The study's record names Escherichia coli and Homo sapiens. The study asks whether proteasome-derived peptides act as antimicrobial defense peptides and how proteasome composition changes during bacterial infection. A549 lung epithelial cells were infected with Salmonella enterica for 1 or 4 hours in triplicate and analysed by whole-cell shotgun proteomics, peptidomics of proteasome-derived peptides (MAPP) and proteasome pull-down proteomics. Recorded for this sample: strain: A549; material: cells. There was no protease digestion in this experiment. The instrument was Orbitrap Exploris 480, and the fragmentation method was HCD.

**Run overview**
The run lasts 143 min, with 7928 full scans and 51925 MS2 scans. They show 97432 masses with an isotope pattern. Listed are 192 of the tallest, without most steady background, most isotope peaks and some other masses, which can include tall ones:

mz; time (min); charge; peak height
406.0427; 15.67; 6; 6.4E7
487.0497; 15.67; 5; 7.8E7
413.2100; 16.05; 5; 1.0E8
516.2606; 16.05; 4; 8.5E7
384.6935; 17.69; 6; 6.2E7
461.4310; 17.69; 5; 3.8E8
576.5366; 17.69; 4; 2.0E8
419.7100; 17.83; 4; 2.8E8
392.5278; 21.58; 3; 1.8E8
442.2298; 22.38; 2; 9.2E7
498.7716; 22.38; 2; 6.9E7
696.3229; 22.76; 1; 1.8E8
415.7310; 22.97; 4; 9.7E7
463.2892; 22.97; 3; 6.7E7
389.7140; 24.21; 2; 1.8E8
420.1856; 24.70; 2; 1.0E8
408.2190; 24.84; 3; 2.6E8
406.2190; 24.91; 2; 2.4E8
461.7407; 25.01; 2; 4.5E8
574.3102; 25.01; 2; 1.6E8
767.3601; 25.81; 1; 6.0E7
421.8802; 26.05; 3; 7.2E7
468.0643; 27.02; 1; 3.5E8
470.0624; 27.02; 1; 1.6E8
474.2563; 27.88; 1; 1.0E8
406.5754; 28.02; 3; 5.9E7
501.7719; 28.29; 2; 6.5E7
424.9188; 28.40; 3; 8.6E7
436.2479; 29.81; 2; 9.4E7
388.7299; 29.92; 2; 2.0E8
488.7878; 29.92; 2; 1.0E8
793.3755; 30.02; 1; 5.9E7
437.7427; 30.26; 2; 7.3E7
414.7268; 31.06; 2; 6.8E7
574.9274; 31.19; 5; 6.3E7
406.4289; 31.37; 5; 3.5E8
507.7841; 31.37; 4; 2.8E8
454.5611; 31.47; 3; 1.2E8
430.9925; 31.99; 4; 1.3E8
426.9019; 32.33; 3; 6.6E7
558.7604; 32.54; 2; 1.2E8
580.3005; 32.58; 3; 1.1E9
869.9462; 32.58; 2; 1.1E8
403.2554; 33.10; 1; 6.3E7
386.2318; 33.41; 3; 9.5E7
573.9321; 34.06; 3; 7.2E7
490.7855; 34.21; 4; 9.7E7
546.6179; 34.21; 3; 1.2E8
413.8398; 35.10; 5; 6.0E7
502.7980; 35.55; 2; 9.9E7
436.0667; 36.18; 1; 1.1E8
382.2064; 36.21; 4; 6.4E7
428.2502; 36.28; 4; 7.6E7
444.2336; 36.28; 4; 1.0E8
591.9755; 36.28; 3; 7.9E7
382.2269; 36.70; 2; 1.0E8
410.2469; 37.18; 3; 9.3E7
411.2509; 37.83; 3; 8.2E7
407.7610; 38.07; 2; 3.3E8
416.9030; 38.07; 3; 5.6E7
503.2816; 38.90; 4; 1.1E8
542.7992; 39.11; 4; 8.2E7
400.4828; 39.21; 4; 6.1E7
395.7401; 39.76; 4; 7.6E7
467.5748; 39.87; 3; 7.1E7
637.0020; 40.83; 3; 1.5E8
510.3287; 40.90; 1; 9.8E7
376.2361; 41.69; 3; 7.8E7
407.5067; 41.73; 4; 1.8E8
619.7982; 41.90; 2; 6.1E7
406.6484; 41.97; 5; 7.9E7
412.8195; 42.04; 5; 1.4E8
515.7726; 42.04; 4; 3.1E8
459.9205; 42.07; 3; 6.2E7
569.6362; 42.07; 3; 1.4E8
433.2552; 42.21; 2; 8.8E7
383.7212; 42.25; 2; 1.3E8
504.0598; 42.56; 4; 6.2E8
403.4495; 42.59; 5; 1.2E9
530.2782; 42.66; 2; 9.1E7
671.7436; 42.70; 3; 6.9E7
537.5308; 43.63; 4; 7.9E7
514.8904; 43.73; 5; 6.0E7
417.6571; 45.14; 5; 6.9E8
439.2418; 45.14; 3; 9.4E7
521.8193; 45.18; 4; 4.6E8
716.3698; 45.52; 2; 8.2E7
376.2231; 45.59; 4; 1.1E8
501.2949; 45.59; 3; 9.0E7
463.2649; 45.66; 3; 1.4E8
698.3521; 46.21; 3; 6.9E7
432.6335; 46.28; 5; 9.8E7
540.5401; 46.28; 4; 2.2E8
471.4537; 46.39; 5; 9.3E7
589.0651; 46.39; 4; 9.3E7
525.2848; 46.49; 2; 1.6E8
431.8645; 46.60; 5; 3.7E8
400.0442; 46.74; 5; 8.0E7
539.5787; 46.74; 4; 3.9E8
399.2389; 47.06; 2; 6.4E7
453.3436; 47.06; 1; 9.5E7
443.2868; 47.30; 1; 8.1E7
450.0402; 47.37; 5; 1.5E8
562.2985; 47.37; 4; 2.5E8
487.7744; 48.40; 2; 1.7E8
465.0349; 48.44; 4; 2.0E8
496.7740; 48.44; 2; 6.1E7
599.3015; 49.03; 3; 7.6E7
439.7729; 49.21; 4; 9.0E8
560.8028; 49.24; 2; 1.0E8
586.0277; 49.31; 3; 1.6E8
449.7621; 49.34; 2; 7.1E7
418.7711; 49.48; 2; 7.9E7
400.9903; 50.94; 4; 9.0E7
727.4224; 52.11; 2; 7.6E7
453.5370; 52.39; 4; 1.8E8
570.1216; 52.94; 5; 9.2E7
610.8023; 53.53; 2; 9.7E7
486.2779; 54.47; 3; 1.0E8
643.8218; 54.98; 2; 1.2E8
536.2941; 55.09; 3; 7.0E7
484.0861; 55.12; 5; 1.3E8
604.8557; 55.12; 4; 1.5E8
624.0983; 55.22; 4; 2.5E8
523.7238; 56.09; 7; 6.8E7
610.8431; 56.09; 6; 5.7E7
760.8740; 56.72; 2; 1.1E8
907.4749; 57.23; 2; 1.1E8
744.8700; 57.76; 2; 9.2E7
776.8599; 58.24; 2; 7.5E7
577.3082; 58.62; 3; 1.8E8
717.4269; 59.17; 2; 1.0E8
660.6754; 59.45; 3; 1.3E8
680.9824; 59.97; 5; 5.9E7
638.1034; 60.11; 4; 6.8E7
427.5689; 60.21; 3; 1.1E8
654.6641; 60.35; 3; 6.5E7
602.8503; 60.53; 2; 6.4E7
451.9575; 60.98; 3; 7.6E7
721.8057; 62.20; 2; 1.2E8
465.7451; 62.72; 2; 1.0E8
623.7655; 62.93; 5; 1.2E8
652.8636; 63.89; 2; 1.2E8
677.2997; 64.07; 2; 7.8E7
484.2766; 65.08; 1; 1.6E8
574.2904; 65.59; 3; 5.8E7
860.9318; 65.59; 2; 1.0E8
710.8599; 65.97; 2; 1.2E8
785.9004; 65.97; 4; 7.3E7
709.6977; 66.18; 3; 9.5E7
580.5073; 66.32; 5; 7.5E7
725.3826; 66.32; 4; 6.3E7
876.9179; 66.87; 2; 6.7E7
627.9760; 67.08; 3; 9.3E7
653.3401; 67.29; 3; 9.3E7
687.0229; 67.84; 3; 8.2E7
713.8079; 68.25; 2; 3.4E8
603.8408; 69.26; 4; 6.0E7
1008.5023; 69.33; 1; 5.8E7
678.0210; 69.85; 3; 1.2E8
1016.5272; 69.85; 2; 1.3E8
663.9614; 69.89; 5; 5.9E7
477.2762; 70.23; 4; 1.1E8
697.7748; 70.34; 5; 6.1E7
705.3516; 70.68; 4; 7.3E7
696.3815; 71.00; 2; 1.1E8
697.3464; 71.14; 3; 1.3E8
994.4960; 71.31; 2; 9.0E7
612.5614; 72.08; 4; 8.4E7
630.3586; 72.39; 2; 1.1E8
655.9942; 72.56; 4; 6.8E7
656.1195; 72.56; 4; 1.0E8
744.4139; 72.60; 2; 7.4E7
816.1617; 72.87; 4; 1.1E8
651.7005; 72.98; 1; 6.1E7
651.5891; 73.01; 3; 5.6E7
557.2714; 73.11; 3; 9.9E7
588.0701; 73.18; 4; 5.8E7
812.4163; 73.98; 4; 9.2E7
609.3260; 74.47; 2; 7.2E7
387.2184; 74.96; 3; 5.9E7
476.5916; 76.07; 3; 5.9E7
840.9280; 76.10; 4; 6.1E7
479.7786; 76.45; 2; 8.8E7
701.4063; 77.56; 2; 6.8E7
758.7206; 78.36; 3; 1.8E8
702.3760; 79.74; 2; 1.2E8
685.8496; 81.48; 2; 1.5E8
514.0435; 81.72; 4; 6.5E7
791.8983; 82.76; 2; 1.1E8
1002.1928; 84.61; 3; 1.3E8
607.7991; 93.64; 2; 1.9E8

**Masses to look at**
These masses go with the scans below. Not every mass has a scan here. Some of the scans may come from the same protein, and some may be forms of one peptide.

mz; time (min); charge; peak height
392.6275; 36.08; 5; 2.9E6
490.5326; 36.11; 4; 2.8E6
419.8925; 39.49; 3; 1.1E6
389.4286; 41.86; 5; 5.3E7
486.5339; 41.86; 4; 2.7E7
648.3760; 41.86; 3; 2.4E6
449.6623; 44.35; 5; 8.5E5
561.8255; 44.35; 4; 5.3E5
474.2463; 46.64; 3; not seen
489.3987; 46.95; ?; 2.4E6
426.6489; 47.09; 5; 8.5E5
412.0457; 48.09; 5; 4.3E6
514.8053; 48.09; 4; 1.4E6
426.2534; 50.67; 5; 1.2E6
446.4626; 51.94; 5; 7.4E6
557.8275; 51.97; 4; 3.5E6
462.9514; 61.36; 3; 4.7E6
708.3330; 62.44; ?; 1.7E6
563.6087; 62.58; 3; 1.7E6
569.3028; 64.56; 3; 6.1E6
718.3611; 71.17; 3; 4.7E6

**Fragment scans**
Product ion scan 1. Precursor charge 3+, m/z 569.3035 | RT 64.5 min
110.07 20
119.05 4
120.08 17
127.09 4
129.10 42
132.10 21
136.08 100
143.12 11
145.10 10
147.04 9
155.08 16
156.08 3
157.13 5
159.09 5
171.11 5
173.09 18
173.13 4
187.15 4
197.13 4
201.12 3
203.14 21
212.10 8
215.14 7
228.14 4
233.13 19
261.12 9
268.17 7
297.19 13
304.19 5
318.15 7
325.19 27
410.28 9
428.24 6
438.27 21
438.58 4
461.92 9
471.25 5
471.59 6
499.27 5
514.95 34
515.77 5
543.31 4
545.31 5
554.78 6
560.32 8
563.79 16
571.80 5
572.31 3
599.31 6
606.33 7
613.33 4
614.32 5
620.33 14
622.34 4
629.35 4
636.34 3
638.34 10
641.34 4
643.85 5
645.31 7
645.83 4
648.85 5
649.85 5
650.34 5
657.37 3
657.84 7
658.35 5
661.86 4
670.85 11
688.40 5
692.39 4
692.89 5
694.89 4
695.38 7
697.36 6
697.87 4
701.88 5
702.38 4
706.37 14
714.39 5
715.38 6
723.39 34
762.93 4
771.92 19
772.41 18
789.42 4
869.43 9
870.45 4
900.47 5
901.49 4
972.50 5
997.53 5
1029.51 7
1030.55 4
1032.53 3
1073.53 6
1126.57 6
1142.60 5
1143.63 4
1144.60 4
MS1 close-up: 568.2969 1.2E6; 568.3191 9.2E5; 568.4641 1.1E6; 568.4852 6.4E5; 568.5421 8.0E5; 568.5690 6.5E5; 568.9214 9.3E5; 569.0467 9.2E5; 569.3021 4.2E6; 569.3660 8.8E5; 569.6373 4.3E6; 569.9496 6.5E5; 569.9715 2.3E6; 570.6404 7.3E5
Top hit: YPGIADRMQKEITAL (prob. 99%)
Source protein: Actin, cytoplasmic 2 (ACTG1, P63261) (or a close relative)
Fragment matches: 132.10 = y1+, 136.08 = immonium Y, 203.14 = y2+, 233.13 = a2+, 261.12 = b2+, 268.17 = internal PGI, 304.19 = y3+, 318.15 = b3+, 514.95 = y14+++, 545.31 = y9++, 571.80 = b10-H2O++, 629.35 = y11-H2O++, 638.34 = y11++, 645.31 = b11++, 694.89 = y12++, 714.39 = y13-H2O++, 723.39 = y13++, 762.93 = y14-H2O++, 771.92 = y14++

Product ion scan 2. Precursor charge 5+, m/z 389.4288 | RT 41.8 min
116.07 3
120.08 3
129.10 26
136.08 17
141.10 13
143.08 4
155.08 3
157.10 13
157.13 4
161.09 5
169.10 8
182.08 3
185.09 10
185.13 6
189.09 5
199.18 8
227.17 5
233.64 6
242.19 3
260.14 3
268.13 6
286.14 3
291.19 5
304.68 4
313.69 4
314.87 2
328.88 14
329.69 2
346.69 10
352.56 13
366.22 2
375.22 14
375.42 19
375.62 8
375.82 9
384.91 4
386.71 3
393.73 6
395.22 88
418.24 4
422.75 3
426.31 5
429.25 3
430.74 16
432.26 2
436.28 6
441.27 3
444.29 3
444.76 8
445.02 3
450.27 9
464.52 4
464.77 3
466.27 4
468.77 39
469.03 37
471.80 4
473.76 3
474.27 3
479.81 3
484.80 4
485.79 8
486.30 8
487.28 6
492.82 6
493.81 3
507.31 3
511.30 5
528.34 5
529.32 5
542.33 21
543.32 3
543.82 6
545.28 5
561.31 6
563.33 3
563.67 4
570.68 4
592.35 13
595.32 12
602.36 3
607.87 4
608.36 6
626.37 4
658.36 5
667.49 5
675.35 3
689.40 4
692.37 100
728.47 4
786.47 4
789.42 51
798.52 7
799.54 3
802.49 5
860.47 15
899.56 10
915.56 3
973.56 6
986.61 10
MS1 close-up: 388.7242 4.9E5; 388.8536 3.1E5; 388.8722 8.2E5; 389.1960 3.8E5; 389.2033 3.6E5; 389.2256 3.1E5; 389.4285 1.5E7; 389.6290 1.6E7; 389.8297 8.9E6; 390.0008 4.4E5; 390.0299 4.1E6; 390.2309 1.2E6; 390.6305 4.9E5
Top hit: APSTMKIKIIAPPERKY (prob. 99%)
Source protein: Actin, cytoplasmic 2 (ACTG1, P63261) (or a close relative)
Fragment matches: 136.08 = immonium Y, 141.10 = a2+, 157.10 = internal PS-CO, 157.13 = internal IA-CO, 161.09 = internal ST-CO, 169.10 = b2+, 182.08 = y1+, 185.09 = internal PS, 185.13 = internal IA, 189.09 = internal ST, 199.18 = internal II-CO, 227.17 = internal II, 233.64 = y3++, 242.19 = internal KI, 260.14 = internal MK, 268.13 = internal PST-H2O, 286.14 = internal PST, 346.69 = y5++, 375.22 = y16^5, 375.42 = y16^5 13C, 375.62 = y16^5 13C2, 375.82 = y16^5 13C3, 386.71 = y6-NH3++, 395.22 = y6++, 426.31 = internal KIIA, 429.25 = b8++, 430.74 = y7++, 450.27 = b13+++, 466.27 = y3+, 485.79 = b9++, 487.28 = y8++, 511.30 = internal PERK, 542.33 = b10++, 543.82 = y9++, 545.28 = internal PSTMK, 563.33 = y14+++, 563.67 = y14+++ 13C, 592.35 = y15+++, 595.32 = y4+, 607.87 = y10++, 658.36 = internal PSTMKI, 675.35 = y5-NH3+, 692.37 = y5+, 728.47 = y12++, 789.42 = y6+, 860.47 = y7+, 973.56 = y8+

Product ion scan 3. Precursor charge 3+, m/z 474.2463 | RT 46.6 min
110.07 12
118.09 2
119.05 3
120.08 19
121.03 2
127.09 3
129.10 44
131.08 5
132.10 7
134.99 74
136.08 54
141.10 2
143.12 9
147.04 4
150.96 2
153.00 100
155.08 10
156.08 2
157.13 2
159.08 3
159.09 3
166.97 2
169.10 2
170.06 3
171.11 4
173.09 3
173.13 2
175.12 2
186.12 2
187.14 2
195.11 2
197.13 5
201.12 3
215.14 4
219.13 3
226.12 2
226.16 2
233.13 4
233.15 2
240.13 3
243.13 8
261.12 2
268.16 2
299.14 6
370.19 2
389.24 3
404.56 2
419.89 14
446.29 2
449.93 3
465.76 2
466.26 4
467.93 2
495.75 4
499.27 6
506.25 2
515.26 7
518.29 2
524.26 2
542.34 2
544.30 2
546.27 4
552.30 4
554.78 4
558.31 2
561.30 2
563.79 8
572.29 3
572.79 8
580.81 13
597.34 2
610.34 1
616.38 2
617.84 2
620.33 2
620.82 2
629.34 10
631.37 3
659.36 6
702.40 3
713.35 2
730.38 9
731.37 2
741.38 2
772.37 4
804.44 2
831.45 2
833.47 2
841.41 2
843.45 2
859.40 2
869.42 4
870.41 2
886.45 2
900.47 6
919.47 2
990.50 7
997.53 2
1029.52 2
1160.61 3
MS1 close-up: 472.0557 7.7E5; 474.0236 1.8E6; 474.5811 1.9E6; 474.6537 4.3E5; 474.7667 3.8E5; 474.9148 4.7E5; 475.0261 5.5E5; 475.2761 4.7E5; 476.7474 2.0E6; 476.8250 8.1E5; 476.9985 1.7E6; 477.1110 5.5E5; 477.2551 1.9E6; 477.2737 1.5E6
Relative to scan 1, this peptide measures about 285.17 Da lighter. Recurring here: scan 1's b2+ and y1+. Shifted by that mass, divided by the ion's charge: that scan's y11++ to 495.75 (y8++ here), y12++ to 552.30 (y9++ here), y14++ to 629.34 (y11++ here), y14+++ to 419.89 (y11+++ here).
Top hit: YPGIADRMQKEI (prob. 99%)
Source protein: Actin, cytoplasmic 2 (ACTG1, P63261) (or a close relative)
Fragment matches: 132.10 = y1+, 136.08 = immonium Y, 233.13 = a2+, 243.13 = y2-H2O+, 261.12 = b2+, 268.16 = internal PGI, 389.24 = y3+, 419.89 = y11+++, 495.75 = y8++, 544.30 = internal RMQK, 552.30 = y9++, 620.33 = y11-H2O++, 620.82 = y11-NH3++, 629.34 = y11++, 804.44 = y6+, 919.47 = y7+, 990.50 = y8+, 1160.61 = y10+

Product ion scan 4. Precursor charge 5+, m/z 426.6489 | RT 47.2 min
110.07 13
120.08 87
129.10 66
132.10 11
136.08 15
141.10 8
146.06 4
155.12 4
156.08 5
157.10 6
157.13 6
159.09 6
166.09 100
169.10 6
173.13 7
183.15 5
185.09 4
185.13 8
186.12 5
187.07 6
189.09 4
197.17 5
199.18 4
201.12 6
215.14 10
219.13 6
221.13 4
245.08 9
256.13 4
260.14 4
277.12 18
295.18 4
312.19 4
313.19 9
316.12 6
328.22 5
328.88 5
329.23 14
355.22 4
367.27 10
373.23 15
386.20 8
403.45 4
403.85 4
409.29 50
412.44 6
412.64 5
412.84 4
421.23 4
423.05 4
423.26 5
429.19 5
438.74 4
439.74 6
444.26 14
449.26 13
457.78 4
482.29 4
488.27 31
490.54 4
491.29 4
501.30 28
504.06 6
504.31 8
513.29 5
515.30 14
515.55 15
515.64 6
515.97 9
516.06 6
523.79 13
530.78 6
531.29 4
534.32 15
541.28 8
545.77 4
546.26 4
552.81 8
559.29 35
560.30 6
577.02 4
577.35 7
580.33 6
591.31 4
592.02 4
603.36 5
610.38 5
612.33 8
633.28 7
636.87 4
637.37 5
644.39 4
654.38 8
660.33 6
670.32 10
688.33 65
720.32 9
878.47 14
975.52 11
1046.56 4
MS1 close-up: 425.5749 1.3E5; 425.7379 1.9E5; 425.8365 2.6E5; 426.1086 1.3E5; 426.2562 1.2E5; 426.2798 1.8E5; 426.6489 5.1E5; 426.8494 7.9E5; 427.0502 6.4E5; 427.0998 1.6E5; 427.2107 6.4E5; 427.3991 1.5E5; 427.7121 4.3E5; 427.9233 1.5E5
Compared with scan 2, the neutral mass is about 186.10 Da heavier. Recurring here: scan 2's b2+. Moved by the same mass, divided by the ion's charge: that scan's y5+ to 878.47 (y7+ here), y5++ to 439.74 (y7++ here), y6+ to 975.52 (y8+ here), y6++ to 488.27 (y8++ here), y7+ to 1046.56 (y9+ here).
Top hit: APSTMKIKIIAPPERKYSV (prob. 90%)
Source protein: Actin, cytoplasmic 2 (ACTG1, P63261) (or a close relative)
Fragment matches: 136.08 = immonium Y, 141.10 = a2+, 169.10 = b2+, 256.13 = b3+, 412.44 = y18^5, 412.64 = y18^5 13C, 412.84 = y18^5 13C2, 423.05 = prec-H2O^5, 439.74 = y7++, 488.27 = y8++, 523.79 = y9++, 580.33 = y10++, 636.87 = y11++, 637.37 = y11++ 13C, 654.38 = y17+++, 878.47 = y7+, 975.52 = y8+, 1046.56 = y9+

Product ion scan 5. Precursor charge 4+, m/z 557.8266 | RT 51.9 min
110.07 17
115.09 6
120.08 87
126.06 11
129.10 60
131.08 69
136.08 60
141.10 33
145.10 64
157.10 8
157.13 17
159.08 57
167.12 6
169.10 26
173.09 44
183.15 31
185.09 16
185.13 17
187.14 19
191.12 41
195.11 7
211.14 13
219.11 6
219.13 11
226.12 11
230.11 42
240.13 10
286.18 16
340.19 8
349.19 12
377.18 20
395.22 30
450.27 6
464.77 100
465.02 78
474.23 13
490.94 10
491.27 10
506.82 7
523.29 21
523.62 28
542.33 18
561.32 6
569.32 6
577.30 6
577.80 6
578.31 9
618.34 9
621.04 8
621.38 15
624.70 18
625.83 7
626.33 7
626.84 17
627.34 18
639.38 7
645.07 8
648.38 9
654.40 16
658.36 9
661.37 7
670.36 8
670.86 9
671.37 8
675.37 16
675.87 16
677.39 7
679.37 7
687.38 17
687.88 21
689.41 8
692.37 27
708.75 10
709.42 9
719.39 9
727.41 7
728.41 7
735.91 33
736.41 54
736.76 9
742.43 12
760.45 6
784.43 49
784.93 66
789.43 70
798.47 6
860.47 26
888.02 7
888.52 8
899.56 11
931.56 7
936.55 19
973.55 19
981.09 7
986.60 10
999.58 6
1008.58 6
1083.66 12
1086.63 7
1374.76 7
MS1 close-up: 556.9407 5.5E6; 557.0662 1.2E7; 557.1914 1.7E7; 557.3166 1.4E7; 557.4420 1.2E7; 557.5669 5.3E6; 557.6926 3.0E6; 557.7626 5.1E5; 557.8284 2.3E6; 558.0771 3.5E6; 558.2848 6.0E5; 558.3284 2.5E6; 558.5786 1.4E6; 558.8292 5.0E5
Relative to scan 2, this peptide measures about 285.17 Da heavier. Recurring here: that scan's y5+, y6+, y6++, y7+ and y8+.
Top hit: TALAPSTMKIKIIAPPERKY (prob. 90%)
Source protein: Actin, cytoplasmic 2 (ACTG1, P63261) (or a close relative)
Fragment matches: 136.08 = immonium Y, 145.10 = a2+, 173.09 = b2+, 286.18 = b3+, 395.22 = y6++, 523.29 = b6-H2O+, 624.70 = y16+++, 648.38 = y17+++, 658.36 = internal PSTMKI, 692.37 = y5+, 760.45 = b15-NH3++, 789.43 = y6+, 860.47 = y7+, 888.02 = y15++, 888.52 = y15++ 13C, 936.55 = y16++, 973.55 = y8+, 1086.63 = y9+

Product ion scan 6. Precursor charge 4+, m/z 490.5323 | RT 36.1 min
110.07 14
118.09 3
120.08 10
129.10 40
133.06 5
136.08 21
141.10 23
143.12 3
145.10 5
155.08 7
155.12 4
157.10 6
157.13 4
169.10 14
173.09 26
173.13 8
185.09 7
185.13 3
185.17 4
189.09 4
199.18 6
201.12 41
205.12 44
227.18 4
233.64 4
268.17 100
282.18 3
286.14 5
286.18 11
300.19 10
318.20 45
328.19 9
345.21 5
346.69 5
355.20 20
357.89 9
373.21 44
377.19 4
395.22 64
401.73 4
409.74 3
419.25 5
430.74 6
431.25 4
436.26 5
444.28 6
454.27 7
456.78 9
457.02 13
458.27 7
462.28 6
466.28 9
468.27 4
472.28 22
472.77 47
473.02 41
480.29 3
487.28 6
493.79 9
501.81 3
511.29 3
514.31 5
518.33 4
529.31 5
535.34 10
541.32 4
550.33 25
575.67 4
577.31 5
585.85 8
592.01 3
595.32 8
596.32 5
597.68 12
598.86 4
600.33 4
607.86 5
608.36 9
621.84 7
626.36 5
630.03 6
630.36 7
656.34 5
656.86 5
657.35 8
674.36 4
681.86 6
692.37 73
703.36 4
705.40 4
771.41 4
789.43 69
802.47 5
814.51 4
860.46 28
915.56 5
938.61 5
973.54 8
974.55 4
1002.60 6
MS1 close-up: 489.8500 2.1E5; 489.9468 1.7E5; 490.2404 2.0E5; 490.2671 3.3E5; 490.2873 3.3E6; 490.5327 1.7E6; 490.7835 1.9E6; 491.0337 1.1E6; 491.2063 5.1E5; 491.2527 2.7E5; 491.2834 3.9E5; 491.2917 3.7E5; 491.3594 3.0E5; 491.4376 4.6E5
Against scan 2, this peptide measures about 15.99 Da heavier. Recurring here: that scan's y5+, y5++, y6+, y6++, y7+, y7++, y8++ and y10++. Moved by the same mass, divided by the ion's charge: that scan's b9++ to 493.79, b10++ to 550.33, y15+++ to 597.68.
Top hit: APSTM[Oxidation]KIKIIAPPERKY (prob. 99%)
Source protein: Actin, cytoplasmic 2 (ACTG1, P63261) (or a close relative)
Fragment matches: 136.08 = immonium Y, 141.10 = a2+, 169.10 = b2+, 233.64 = y3++, 282.18 = internal IAP, 286.14 = internal PST, 346.69 = y5++, 395.22 = y6++, 430.74 = y7++, 466.28 = y3+, 472.77 = y16++++, 473.02 = y16++++ 13C, 487.28 = y8++, 493.79 = b9++, 541.32 = b10-H2O++, 550.33 = b10++, 577.31 = y4-H2O+, 585.85 = b11++, 595.32 = y4+, 597.68 = y15+++, 598.86 = y10-H2O++, 607.86 = y10++, 630.03 = y16+++, 674.36 = y5-H2O+, 692.37 = y5+, 771.41 = y6-H2O+, 789.43 = y6+, 860.46 = y7+, 973.54 = y8+

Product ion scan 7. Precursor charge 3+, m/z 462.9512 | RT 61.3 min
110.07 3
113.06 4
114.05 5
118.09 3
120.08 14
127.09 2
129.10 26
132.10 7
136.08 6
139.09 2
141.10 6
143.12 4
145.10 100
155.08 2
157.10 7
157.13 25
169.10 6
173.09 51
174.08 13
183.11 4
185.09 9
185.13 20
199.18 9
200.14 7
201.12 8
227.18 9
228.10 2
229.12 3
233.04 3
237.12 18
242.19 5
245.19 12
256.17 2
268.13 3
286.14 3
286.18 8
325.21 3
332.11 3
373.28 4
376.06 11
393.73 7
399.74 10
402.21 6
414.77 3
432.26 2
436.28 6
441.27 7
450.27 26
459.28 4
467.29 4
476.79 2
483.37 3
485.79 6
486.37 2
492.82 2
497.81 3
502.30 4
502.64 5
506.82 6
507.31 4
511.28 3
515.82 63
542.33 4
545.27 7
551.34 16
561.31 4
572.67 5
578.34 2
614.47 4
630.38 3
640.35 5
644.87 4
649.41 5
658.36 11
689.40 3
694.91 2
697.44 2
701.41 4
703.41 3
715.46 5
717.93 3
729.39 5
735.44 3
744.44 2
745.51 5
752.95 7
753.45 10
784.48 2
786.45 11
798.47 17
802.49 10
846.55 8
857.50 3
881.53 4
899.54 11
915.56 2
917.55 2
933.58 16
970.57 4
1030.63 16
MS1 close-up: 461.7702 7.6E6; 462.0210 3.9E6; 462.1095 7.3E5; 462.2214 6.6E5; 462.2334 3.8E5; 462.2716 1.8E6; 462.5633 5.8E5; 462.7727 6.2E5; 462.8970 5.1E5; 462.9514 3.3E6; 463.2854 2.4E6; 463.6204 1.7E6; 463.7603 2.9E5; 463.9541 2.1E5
Compared with scan 5, this peptide measures about 841.45 Da lighter. The peaks in common include that scan's b2+ and b3+. Moved by the same mass, divided by the ion's charge: that scan's y8+ to 132.10 (y1+ here), y9+ to 245.19 (y2+ here), y15++ to 467.29 (y8++ here), y16++ to 515.82 (y9++ here).
Top hit: TALAPSTMKIKII (prob. 99%)
Source protein: Actin, cytoplasmic 2 (ACTG1, P63261) (or a close relative)
Fragment matches: 132.10 = y1+, 141.10 = internal AP-CO, 145.10 = a2+, 155.08 = b2-H2O+, 157.10 = internal PS-CO, 157.13 = internal AL-CO, 169.10 = internal AP, 173.09 = b2+, 185.09 = internal PS, 185.13 = internal AL, 227.18 = y2-H2O+, 242.19 = internal KI, 245.19 = y2+, 256.17 = internal ALA, 268.13 = internal PST-H2O, 286.14 = internal PST, 286.18 = b3+, 373.28 = y3+, 414.77 = y7-H2O++, 467.29 = y8++, 483.37 = internal KIKI, 486.37 = y4+, 506.82 = y9-H2O++, 507.31 = y9-NH3++, 515.82 = y9++, 542.33 = y10-H2O++, 545.27 = internal PSTMK, 551.34 = y10++, 658.36 = internal PSTMKI, 745.51 = y6+, 846.55 = y7+, 915.56 = y8-H2O+, 933.58 = y8+, 1030.63 = y9+

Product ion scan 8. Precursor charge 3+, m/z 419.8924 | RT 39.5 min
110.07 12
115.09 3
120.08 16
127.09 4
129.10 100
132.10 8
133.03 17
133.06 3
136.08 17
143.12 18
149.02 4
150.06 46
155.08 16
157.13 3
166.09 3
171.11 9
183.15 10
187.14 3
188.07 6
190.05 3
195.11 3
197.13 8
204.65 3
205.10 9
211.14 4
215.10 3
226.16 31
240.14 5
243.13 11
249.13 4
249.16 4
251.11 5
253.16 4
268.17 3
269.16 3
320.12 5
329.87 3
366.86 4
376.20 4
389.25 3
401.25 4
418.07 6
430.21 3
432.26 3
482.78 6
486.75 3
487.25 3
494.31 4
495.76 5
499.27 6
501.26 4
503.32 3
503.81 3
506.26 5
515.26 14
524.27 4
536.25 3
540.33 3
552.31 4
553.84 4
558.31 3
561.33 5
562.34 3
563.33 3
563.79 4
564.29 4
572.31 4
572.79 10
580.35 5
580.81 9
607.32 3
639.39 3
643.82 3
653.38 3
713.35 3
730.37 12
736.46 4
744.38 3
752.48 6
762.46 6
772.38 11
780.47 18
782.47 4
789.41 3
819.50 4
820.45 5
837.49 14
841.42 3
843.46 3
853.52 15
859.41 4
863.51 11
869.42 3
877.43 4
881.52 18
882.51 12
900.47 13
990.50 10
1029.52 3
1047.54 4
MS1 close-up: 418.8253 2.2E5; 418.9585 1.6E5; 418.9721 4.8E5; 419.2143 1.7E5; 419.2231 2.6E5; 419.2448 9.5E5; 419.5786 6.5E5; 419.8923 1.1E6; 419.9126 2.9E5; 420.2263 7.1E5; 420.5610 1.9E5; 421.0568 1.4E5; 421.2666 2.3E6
Relative to scan 3, the neutral mass is about 163.06 Da lighter. The peaks in common include scan 3's y1+, y3+, y8+, y8++ and y9++.
Top hit: PGIADRMQKEI (prob. 90%)
Source protein: Actin, cytoplasmic 2 (ACTG1, P63261) (or a close relative)
Fragment matches: 127.09 = a2+, 132.10 = y1+, 155.08 = b2+, 243.13 = y2-H2O+, 268.17 = b3+, 389.25 = y3+, 486.75 = y8-H2O++, 487.25 = y8-NH3++, 495.76 = y8++, 499.27 = b9++, 552.31 = y9++, 563.79 = b10++, 564.29 = b10++ 13C, 580.81 = y10++, 869.42 = b8+, 990.50 = y8+

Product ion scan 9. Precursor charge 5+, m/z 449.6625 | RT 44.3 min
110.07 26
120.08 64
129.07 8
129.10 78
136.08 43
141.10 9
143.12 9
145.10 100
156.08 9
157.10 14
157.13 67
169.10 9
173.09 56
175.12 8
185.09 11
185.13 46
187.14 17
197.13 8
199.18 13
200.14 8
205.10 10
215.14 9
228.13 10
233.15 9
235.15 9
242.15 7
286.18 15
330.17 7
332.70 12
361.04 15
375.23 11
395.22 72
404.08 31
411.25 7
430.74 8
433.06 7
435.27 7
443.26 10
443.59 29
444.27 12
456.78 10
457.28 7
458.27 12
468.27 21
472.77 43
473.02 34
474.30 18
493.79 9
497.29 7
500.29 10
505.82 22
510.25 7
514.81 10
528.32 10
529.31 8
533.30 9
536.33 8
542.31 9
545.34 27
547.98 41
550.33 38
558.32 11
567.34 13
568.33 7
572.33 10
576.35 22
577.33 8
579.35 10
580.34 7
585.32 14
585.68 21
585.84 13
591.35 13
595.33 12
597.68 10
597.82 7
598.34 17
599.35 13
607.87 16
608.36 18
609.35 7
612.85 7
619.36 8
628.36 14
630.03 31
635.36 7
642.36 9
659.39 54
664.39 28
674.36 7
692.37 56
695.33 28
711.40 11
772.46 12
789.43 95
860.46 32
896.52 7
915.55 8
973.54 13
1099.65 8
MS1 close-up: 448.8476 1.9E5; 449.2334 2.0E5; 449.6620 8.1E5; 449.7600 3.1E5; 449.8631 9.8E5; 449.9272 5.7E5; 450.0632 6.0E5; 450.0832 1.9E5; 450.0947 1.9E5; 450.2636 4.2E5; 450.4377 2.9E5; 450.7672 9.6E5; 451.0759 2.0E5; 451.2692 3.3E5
Against scan 5, the neutral mass is about 16.00 Da heavier. Recurring here: that scan's b2+, b3+, y5+, y6+, y6++, y7+ and y8+. Shifted by that mass, divided by the ion's charge: that scan's y16+++ to 630.03.
Top hit: TALAPSTM[Oxidation]KIKIIAPPERKY (prob. 90%)
Source protein: Actin, cytoplasmic 2 (ACTG1, P63261) (or a close relative)
Fragment matches: 136.08 = immonium Y, 145.10 = a2+, 173.09 = b2+, 286.18 = b3+, 395.22 = y6++, 430.74 = y7++, 597.68 = y15+++, 599.35 = y10-NH3++, 607.87 = y10++, 608.36 = y10++ 13C, 630.03 = y16+++, 674.36 = y5-H2O+, 692.37 = y5+, 789.43 = y6+, 860.46 = y7+, 973.54 = y8+

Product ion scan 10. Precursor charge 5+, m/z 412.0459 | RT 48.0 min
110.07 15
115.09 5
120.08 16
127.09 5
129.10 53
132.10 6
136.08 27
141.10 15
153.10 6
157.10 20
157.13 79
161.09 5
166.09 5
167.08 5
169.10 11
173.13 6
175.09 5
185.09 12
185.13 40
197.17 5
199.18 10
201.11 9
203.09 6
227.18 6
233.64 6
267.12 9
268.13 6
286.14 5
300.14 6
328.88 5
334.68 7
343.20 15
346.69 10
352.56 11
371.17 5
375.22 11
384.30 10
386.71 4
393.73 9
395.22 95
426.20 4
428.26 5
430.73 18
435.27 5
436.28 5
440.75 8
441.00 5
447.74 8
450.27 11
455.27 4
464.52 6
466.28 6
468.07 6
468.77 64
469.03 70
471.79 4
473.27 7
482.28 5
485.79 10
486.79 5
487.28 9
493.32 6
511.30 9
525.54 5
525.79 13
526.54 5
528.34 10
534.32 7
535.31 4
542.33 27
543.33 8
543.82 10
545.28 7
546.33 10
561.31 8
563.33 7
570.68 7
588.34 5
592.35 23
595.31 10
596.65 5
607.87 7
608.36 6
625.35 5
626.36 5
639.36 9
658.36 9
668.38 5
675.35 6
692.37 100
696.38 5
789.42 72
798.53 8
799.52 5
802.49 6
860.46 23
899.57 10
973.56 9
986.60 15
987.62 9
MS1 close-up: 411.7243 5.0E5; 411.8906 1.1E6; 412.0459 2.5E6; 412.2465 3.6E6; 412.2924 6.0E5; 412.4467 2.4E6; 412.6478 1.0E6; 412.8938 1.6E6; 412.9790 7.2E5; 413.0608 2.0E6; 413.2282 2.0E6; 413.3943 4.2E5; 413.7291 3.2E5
Against scan 2, this peptide measures about 113.09 Da heavier. Recurring here: scan 2's y7+, y7++, y8+, y8++, y9++, y14+++, y15+++ and y16^5. Shifted by that mass, divided by the ion's charge: that scan's b8++ to 485.79 (b9++ here), b9++ to 542.33 (b10++ here).
Top hit: LAPSTMKIKIIAPPERKY (prob. 99%)
Source protein: Actin, cytoplasmic 2 (ACTG1, P63261) (or a close relative)
Fragment matches: 136.08 = immonium Y, 141.10 = internal AP-CO, 157.10 = internal PS-CO, 157.13 = a2+, 167.08 = internal PS-H2O, 169.10 = internal AP, 185.09 = internal PS, 185.13 = b2+, 199.18 = internal II-CO, 227.18 = internal II, 233.64 = y3++, 268.13 = internal PST-H2O, 286.14 = internal PST, 346.69 = y5++, 375.22 = y16^5, 386.71 = y6-NH3++, 395.22 = y6++, 430.73 = y7++, 466.28 = y3+, 485.79 = b9++, 487.28 = y8++, 511.30 = internal PERK, 542.33 = b10++, 543.82 = y9++, 545.28 = internal PSTMK, 563.33 = y14+++, 592.35 = y15+++, 595.31 = y4+, 658.36 = internal PSTMKI, 692.37 = y5+, 789.42 = y6+, 860.46 = y7+, 973.56 = y8+

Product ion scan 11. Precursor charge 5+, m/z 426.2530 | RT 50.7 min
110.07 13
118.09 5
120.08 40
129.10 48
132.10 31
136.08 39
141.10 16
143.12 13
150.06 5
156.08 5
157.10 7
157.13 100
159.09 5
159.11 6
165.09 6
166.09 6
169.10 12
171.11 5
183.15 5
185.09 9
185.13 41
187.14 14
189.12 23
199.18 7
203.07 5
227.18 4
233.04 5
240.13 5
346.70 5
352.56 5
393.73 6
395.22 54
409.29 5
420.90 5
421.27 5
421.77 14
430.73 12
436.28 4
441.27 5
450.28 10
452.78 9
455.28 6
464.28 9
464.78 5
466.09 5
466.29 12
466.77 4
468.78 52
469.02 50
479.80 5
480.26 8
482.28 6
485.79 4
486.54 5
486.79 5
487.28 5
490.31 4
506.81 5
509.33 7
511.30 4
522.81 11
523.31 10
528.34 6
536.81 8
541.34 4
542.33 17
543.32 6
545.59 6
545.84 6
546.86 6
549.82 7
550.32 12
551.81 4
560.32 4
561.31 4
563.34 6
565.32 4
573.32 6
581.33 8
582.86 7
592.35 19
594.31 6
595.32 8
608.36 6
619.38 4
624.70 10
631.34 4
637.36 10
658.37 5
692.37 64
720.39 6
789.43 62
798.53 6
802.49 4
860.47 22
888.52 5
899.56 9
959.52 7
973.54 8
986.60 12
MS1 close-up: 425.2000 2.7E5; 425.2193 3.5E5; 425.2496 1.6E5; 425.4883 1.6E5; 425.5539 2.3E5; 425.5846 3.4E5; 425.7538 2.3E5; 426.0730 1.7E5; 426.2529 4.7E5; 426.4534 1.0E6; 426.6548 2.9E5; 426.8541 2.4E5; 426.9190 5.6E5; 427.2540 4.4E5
Compared with scan 10, the neutral mass is about 71.04 Da heavier. Shared peaks include scan 10's y6+, y6++, y7+, y7++, y8+, y8++, y14+++ and y15+++.
Top hit: ALAPSTMKIKIIAPPERKY (prob. 99%)
Source protein: Actin, cytoplasmic 2 (ACTG1, P63261) (or a close relative)
Fragment matches: 136.08 = immonium Y, 157.13 = a2+, 185.13 = b2+, 395.22 = y6++, 430.73 = y7++, 487.28 = y8++, 511.30 = internal PERK, 563.34 = y14+++, 592.35 = y15+++, 595.32 = y4+, 624.70 = y16+++, 692.37 = y5+, 789.43 = y6+, 860.47 = y7+, 973.54 = y8+

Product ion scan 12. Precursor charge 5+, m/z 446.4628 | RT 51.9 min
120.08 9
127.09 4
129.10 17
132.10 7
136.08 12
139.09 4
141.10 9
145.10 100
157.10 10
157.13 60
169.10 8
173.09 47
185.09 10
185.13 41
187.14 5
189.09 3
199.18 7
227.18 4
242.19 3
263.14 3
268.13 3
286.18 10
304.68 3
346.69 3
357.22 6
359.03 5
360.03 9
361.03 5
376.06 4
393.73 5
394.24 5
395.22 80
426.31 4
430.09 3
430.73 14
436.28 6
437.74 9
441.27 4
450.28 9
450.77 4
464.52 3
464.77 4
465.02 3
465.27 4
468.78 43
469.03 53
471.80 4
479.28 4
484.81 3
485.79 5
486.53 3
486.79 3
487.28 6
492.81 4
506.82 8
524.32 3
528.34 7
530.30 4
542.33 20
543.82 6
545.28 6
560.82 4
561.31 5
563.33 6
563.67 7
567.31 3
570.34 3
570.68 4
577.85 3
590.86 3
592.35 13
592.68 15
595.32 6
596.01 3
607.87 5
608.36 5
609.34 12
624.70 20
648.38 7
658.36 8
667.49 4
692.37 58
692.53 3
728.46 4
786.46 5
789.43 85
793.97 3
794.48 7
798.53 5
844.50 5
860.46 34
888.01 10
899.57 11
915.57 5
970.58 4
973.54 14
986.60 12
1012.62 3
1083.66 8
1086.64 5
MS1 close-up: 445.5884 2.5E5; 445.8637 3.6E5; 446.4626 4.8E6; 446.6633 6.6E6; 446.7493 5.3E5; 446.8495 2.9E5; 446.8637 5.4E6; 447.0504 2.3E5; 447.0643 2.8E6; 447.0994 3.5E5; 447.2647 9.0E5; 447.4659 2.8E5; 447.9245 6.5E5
The same neutral mass as scan 5, in a different charge state and at about the same time. The peaks in common include scan 5's y6+, y6++, y7+, y8+, y9+, y15++, y16+++ and y17+++.
Top hit: TALAPSTMKIKIIAPPERKY (prob. 99%)
Source protein: Actin, cytoplasmic 2 (ACTG1, P63261) (or a close relative)
Fragment matches: 136.08 = immonium Y, 141.10 = internal AP-CO, 145.10 = a2+, 157.10 = internal PS-CO, 157.13 = internal AL-CO, 169.10 = internal AP, 173.09 = b2+, 185.09 = internal PS, 185.13 = internal AL, 189.09 = internal ST, 199.18 = internal II-CO, 227.18 = internal II, 242.19 = internal KI, 286.18 = b3+, 346.69 = y5++, 395.22 = y6++, 426.31 = internal KIIA, 430.73 = y7++, 487.28 = y8++, 543.82 = y9++, 545.28 = internal PSTMK, 563.33 = y14+++, 563.67 = y14+++ 13C, 592.35 = y15+++, 592.68 = y15+++ 13C, 595.32 = y4+, 607.87 = y10++, 624.70 = y16+++, 648.38 = y17+++, 658.36 = internal PSTMKI, 692.37 = y5+, 728.46 = y12++, 789.43 = y6+, 793.97 = y13++, 844.50 = y14++, 860.46 = y7+, 888.01 = y15++, 973.54 = y8+, 1086.64 = y9+

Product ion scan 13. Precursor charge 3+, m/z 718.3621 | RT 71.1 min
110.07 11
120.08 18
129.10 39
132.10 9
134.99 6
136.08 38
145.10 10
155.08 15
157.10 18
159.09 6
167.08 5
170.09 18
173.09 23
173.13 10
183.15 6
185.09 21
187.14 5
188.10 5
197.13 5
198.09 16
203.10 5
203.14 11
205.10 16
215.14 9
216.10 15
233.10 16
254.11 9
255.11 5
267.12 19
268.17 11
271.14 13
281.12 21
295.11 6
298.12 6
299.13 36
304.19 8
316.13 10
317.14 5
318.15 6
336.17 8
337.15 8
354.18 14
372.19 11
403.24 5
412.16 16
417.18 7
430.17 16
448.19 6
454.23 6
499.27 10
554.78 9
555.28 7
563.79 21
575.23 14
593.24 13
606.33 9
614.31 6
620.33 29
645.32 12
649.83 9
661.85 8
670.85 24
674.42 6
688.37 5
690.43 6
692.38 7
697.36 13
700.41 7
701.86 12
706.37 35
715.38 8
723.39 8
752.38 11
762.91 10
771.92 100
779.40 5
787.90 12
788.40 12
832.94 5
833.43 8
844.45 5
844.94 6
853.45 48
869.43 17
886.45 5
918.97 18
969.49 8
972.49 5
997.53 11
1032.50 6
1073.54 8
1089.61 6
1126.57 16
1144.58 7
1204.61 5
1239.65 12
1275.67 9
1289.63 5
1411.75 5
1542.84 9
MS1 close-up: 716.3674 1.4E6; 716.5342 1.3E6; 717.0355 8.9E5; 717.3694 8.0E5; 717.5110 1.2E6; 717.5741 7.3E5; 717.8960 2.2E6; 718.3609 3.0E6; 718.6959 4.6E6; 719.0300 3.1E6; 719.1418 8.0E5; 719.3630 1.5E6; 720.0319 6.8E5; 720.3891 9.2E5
Compared with scan 1, this peptide measures about 447.18 Da heavier. The peaks in common include that scan's y1+, y2+, y3+, y13++ and y14++.
Top hit: GGTTMYPGIADRMQKEITAL (prob. 99%)
Source protein: Actin, cytoplasmic 2 (ACTG1, P63261) (or a close relative)
Fragment matches: 132.10 = y1+, 136.08 = immonium Y, 188.10 = a3+, 198.09 = b3-H2O+, 203.14 = y2+, 216.10 = b3+, 268.17 = internal PGI, 299.13 = b4-H2O+, 304.19 = y3+, 317.14 = b4+, 318.15 = internal YPG, 430.17 = b5-H2O+, 448.19 = b5+, 454.23 = internal PGIAD, 593.24 = b6-H2O+, 674.42 = y6+, 723.39 = y13++, 762.91 = y14-H2O++, 771.92 = y14++, 844.45 = y15-H2O++, 844.94 = y15-NH3++, 853.45 = y15++, 918.97 = y16++, 969.49 = y17++, 1089.61 = y9+, 1275.67 = y11+, 1542.84 = y14+

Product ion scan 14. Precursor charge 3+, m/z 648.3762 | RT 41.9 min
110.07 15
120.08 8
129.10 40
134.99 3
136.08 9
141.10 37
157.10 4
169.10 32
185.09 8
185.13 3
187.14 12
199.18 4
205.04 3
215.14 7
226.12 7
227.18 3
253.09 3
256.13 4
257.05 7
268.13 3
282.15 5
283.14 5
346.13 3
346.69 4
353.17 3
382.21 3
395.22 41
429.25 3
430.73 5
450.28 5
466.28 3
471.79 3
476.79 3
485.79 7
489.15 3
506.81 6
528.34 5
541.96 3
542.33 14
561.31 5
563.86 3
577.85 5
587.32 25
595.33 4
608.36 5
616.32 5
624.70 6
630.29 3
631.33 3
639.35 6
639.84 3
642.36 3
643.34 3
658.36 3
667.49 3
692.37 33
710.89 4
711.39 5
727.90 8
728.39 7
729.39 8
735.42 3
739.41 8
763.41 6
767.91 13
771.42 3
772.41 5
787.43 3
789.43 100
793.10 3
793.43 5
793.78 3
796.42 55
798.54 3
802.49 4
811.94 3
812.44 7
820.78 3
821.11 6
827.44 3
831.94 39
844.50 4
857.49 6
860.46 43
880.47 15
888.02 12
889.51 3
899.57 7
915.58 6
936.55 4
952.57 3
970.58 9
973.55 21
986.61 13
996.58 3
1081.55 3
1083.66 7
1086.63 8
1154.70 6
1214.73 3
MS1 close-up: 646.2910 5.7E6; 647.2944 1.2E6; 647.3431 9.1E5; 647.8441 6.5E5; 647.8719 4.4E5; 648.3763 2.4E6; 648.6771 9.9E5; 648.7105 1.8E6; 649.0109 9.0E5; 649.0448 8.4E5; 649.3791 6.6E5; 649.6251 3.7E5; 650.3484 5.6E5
Same neutral mass as scan 2, in a different charge state and at about the same time. The peaks in common include that scan's y4+, y5+, y5++, y6+, y6++, y7+, y7++ and y8+.
Top hit: APSTMKIKIIAPPERKY (prob. 99%)
Source protein: Actin, cytoplasmic 2 (ACTG1, P63261) (or a close relative)
Fragment matches: 136.08 = immonium Y, 141.10 = a2+, 157.10 = internal PS-CO, 169.10 = b2+, 185.09 = internal PS, 185.13 = internal IA, 199.18 = internal II-CO, 227.18 = internal II, 256.13 = b3+, 346.69 = y5++, 395.22 = y6++, 429.25 = b8++, 430.73 = y7++, 466.28 = y3+, 476.79 = b9-H2O++, 485.79 = b9++, 542.33 = b10++, 577.85 = b11++, 595.33 = y4+, 608.36 = internal PPERK, 616.32 = b6+, 624.70 = y16+++, 658.36 = internal PSTMKI, 692.37 = y5+, 711.39 = b7-H2O+, 729.39 = b7+, 771.42 = y6-H2O+, 772.41 = y6-NH3+, 789.43 = y6+, 844.50 = y14++, 857.49 = b8+, 860.46 = y7+, 888.02 = y15++, 936.55 = y16++, 952.57 = b9-H2O+, 970.58 = b9+, 973.55 = y8+, 1083.66 = b10+, 1086.63 = y9+, 1154.70 = b11+, 1214.73 = y10+

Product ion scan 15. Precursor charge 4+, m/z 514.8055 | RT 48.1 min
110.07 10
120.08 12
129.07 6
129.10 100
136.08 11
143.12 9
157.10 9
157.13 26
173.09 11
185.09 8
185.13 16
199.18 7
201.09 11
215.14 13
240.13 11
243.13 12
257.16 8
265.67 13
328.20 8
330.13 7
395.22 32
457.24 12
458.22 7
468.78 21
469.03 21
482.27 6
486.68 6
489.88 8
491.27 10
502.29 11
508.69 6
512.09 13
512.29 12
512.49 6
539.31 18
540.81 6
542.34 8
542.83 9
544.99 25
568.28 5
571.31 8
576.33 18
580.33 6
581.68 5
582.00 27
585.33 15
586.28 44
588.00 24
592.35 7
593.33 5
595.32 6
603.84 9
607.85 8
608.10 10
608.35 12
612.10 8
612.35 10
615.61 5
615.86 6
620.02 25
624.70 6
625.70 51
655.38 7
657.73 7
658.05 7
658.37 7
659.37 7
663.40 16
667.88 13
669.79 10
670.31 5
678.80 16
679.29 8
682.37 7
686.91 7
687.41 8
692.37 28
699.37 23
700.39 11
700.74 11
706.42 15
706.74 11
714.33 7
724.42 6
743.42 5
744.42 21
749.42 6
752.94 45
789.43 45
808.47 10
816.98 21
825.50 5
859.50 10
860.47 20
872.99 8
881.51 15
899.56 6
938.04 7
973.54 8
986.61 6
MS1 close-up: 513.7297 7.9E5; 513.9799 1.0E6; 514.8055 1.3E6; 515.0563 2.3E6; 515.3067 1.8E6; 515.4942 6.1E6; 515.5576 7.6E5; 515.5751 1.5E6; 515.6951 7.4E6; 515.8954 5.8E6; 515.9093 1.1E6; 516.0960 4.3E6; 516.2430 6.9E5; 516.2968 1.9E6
The same neutral mass as scan 10, at another charge and at about the same time. Recurring here: scan 10's b10++, y4+, y5+, y6+, y6++, y7+, y8+ and y15+++.
Top hit: LAPSTMKIKIIAPPERKY (prob. 90%)
Source protein: Actin, cytoplasmic 2 (ACTG1, P63261) (or a close relative)
Fragment matches: 136.08 = immonium Y, 157.13 = a2+, 185.13 = b2+, 395.22 = y6++, 468.78 = y16++++, 469.03 = y16++++ 13C, 542.34 = b10++, 592.35 = y15+++, 595.32 = y4+, 624.70 = y16+++, 692.37 = y5+, 789.43 = y6+, 860.47 = y7+, 973.54 = y8+
Another precursor seems to contribute: GAKAEEILEKGLKVREYELRKN [z=5] - 129.07 = b2+, 257.16 = b3+, 328.20 = b4+, 457.24 = b5+, 586.28 = b6+, 699.37 = b7+

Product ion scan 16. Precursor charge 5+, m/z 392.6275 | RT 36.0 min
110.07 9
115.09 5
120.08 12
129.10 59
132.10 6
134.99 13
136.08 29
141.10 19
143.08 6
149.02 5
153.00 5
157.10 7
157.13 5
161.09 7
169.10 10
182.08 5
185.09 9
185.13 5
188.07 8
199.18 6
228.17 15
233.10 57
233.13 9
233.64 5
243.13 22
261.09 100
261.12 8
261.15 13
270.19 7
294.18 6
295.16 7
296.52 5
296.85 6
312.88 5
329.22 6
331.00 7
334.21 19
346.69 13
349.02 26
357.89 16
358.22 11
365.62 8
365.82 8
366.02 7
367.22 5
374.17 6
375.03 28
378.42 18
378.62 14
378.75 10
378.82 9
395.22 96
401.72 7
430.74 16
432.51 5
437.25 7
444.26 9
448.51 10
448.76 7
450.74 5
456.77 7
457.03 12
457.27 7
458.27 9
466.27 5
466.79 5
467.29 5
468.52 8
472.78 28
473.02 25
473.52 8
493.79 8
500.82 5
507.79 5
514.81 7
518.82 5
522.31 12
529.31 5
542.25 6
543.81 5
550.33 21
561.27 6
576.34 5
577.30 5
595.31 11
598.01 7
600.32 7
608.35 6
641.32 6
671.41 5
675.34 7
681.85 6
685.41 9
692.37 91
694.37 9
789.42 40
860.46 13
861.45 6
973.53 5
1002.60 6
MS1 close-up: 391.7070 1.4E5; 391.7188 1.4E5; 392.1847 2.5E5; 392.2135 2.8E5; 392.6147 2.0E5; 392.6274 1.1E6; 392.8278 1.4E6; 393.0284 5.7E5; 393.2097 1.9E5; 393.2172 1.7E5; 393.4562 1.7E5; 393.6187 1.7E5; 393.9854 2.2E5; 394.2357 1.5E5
The same neutral mass as scan 6, in a different charge state and at about the same time. Recurring here: that scan's y4+, y5+, y5++, y6+, y6++, y7+, y7++ and y8+.
Top hit: APSTM[Oxidation]KIKIIAPPERKY (prob. 99%)
Source protein: Actin, cytoplasmic 2 (ACTG1, P63261) (or a close relative)
Fragment matches: 136.08 = immonium Y, 141.10 = a2+, 169.10 = b2+, 182.08 = y1+, 233.64 = y3++, 346.69 = y5++, 367.22 = b10+++, 378.42 = y16^5, 378.62 = y16^5 13C, 378.82 = y16^5 13C2, 395.22 = y6++, 430.74 = y7++, 437.25 = b8++, 466.27 = y3+, 493.79 = b9++, 543.81 = y9++, 550.33 = b10++, 561.27 = internal PSTM[Oxidation]K, 595.31 = y4+, 608.35 = internal PPERK, 675.34 = y5-NH3+, 692.37 = y5+, 789.42 = y6+, 860.46 = y7+, 973.53 = y8+

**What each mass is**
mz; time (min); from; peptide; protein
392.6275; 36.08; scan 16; APSTM[Oxidation]KIKIIAPPERKY; ACTG1 (or a close relative)
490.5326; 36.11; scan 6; APSTM[Oxidation]KIKIIAPPERKY; ACTG1 (or a close relative)
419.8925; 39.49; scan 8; PGIADRMQKEI; ACTG1 (or a close relative)
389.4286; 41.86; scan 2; APSTMKIKIIAPPERKY; ACTG1 (or a close relative)
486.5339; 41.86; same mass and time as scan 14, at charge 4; APSTMKIKIIAPPERKY; ACTG1 (or a close relative)
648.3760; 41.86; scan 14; APSTMKIKIIAPPERKY; ACTG1 (or a close relative)
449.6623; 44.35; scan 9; TALAPSTM[Oxidation]KIKIIAPPERKY; ACTG1 (or a close relative)
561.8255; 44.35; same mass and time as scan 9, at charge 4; TALAPSTM[Oxidation]KIKIIAPPERKY; ACTG1 (or a close relative)
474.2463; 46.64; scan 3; YPGIADRMQKEI; ACTG1 (or a close relative)
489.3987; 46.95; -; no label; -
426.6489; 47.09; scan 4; APSTMKIKIIAPPERKYSV; ACTG1 (or a close relative)
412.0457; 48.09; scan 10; LAPSTMKIKIIAPPERKY; ACTG1 (or a close relative)
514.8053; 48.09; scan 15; LAPSTMKIKIIAPPERKY; ACTG1 (or a close relative)
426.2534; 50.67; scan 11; ALAPSTMKIKIIAPPERKY; ACTG1 (or a close relative)
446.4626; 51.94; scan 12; TALAPSTMKIKIIAPPERKY; ACTG1 (or a close relative)
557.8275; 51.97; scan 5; TALAPSTMKIKIIAPPERKY; ACTG1 (or a close relative)
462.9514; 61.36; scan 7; TALAPSTMKIKII; ACTG1 (or a close relative)
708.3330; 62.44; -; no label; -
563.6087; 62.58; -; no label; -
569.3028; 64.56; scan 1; YPGIADRMQKEITAL; ACTG1 (or a close relative)
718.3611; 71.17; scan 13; GGTTMYPGIADRMQKEITAL; ACTG1 (or a close relative)

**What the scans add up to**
- Scans 1, 2, 3, 4, 5, 6, 7, 8, 9, 10, 11, 12, 13, 14, 15 and 16: 10 peptides of Actin, cytoplasmic 2 (ACTG1, P63261). These scans cover residues 301-339 of its 375 residues. Each could also come from a close relative.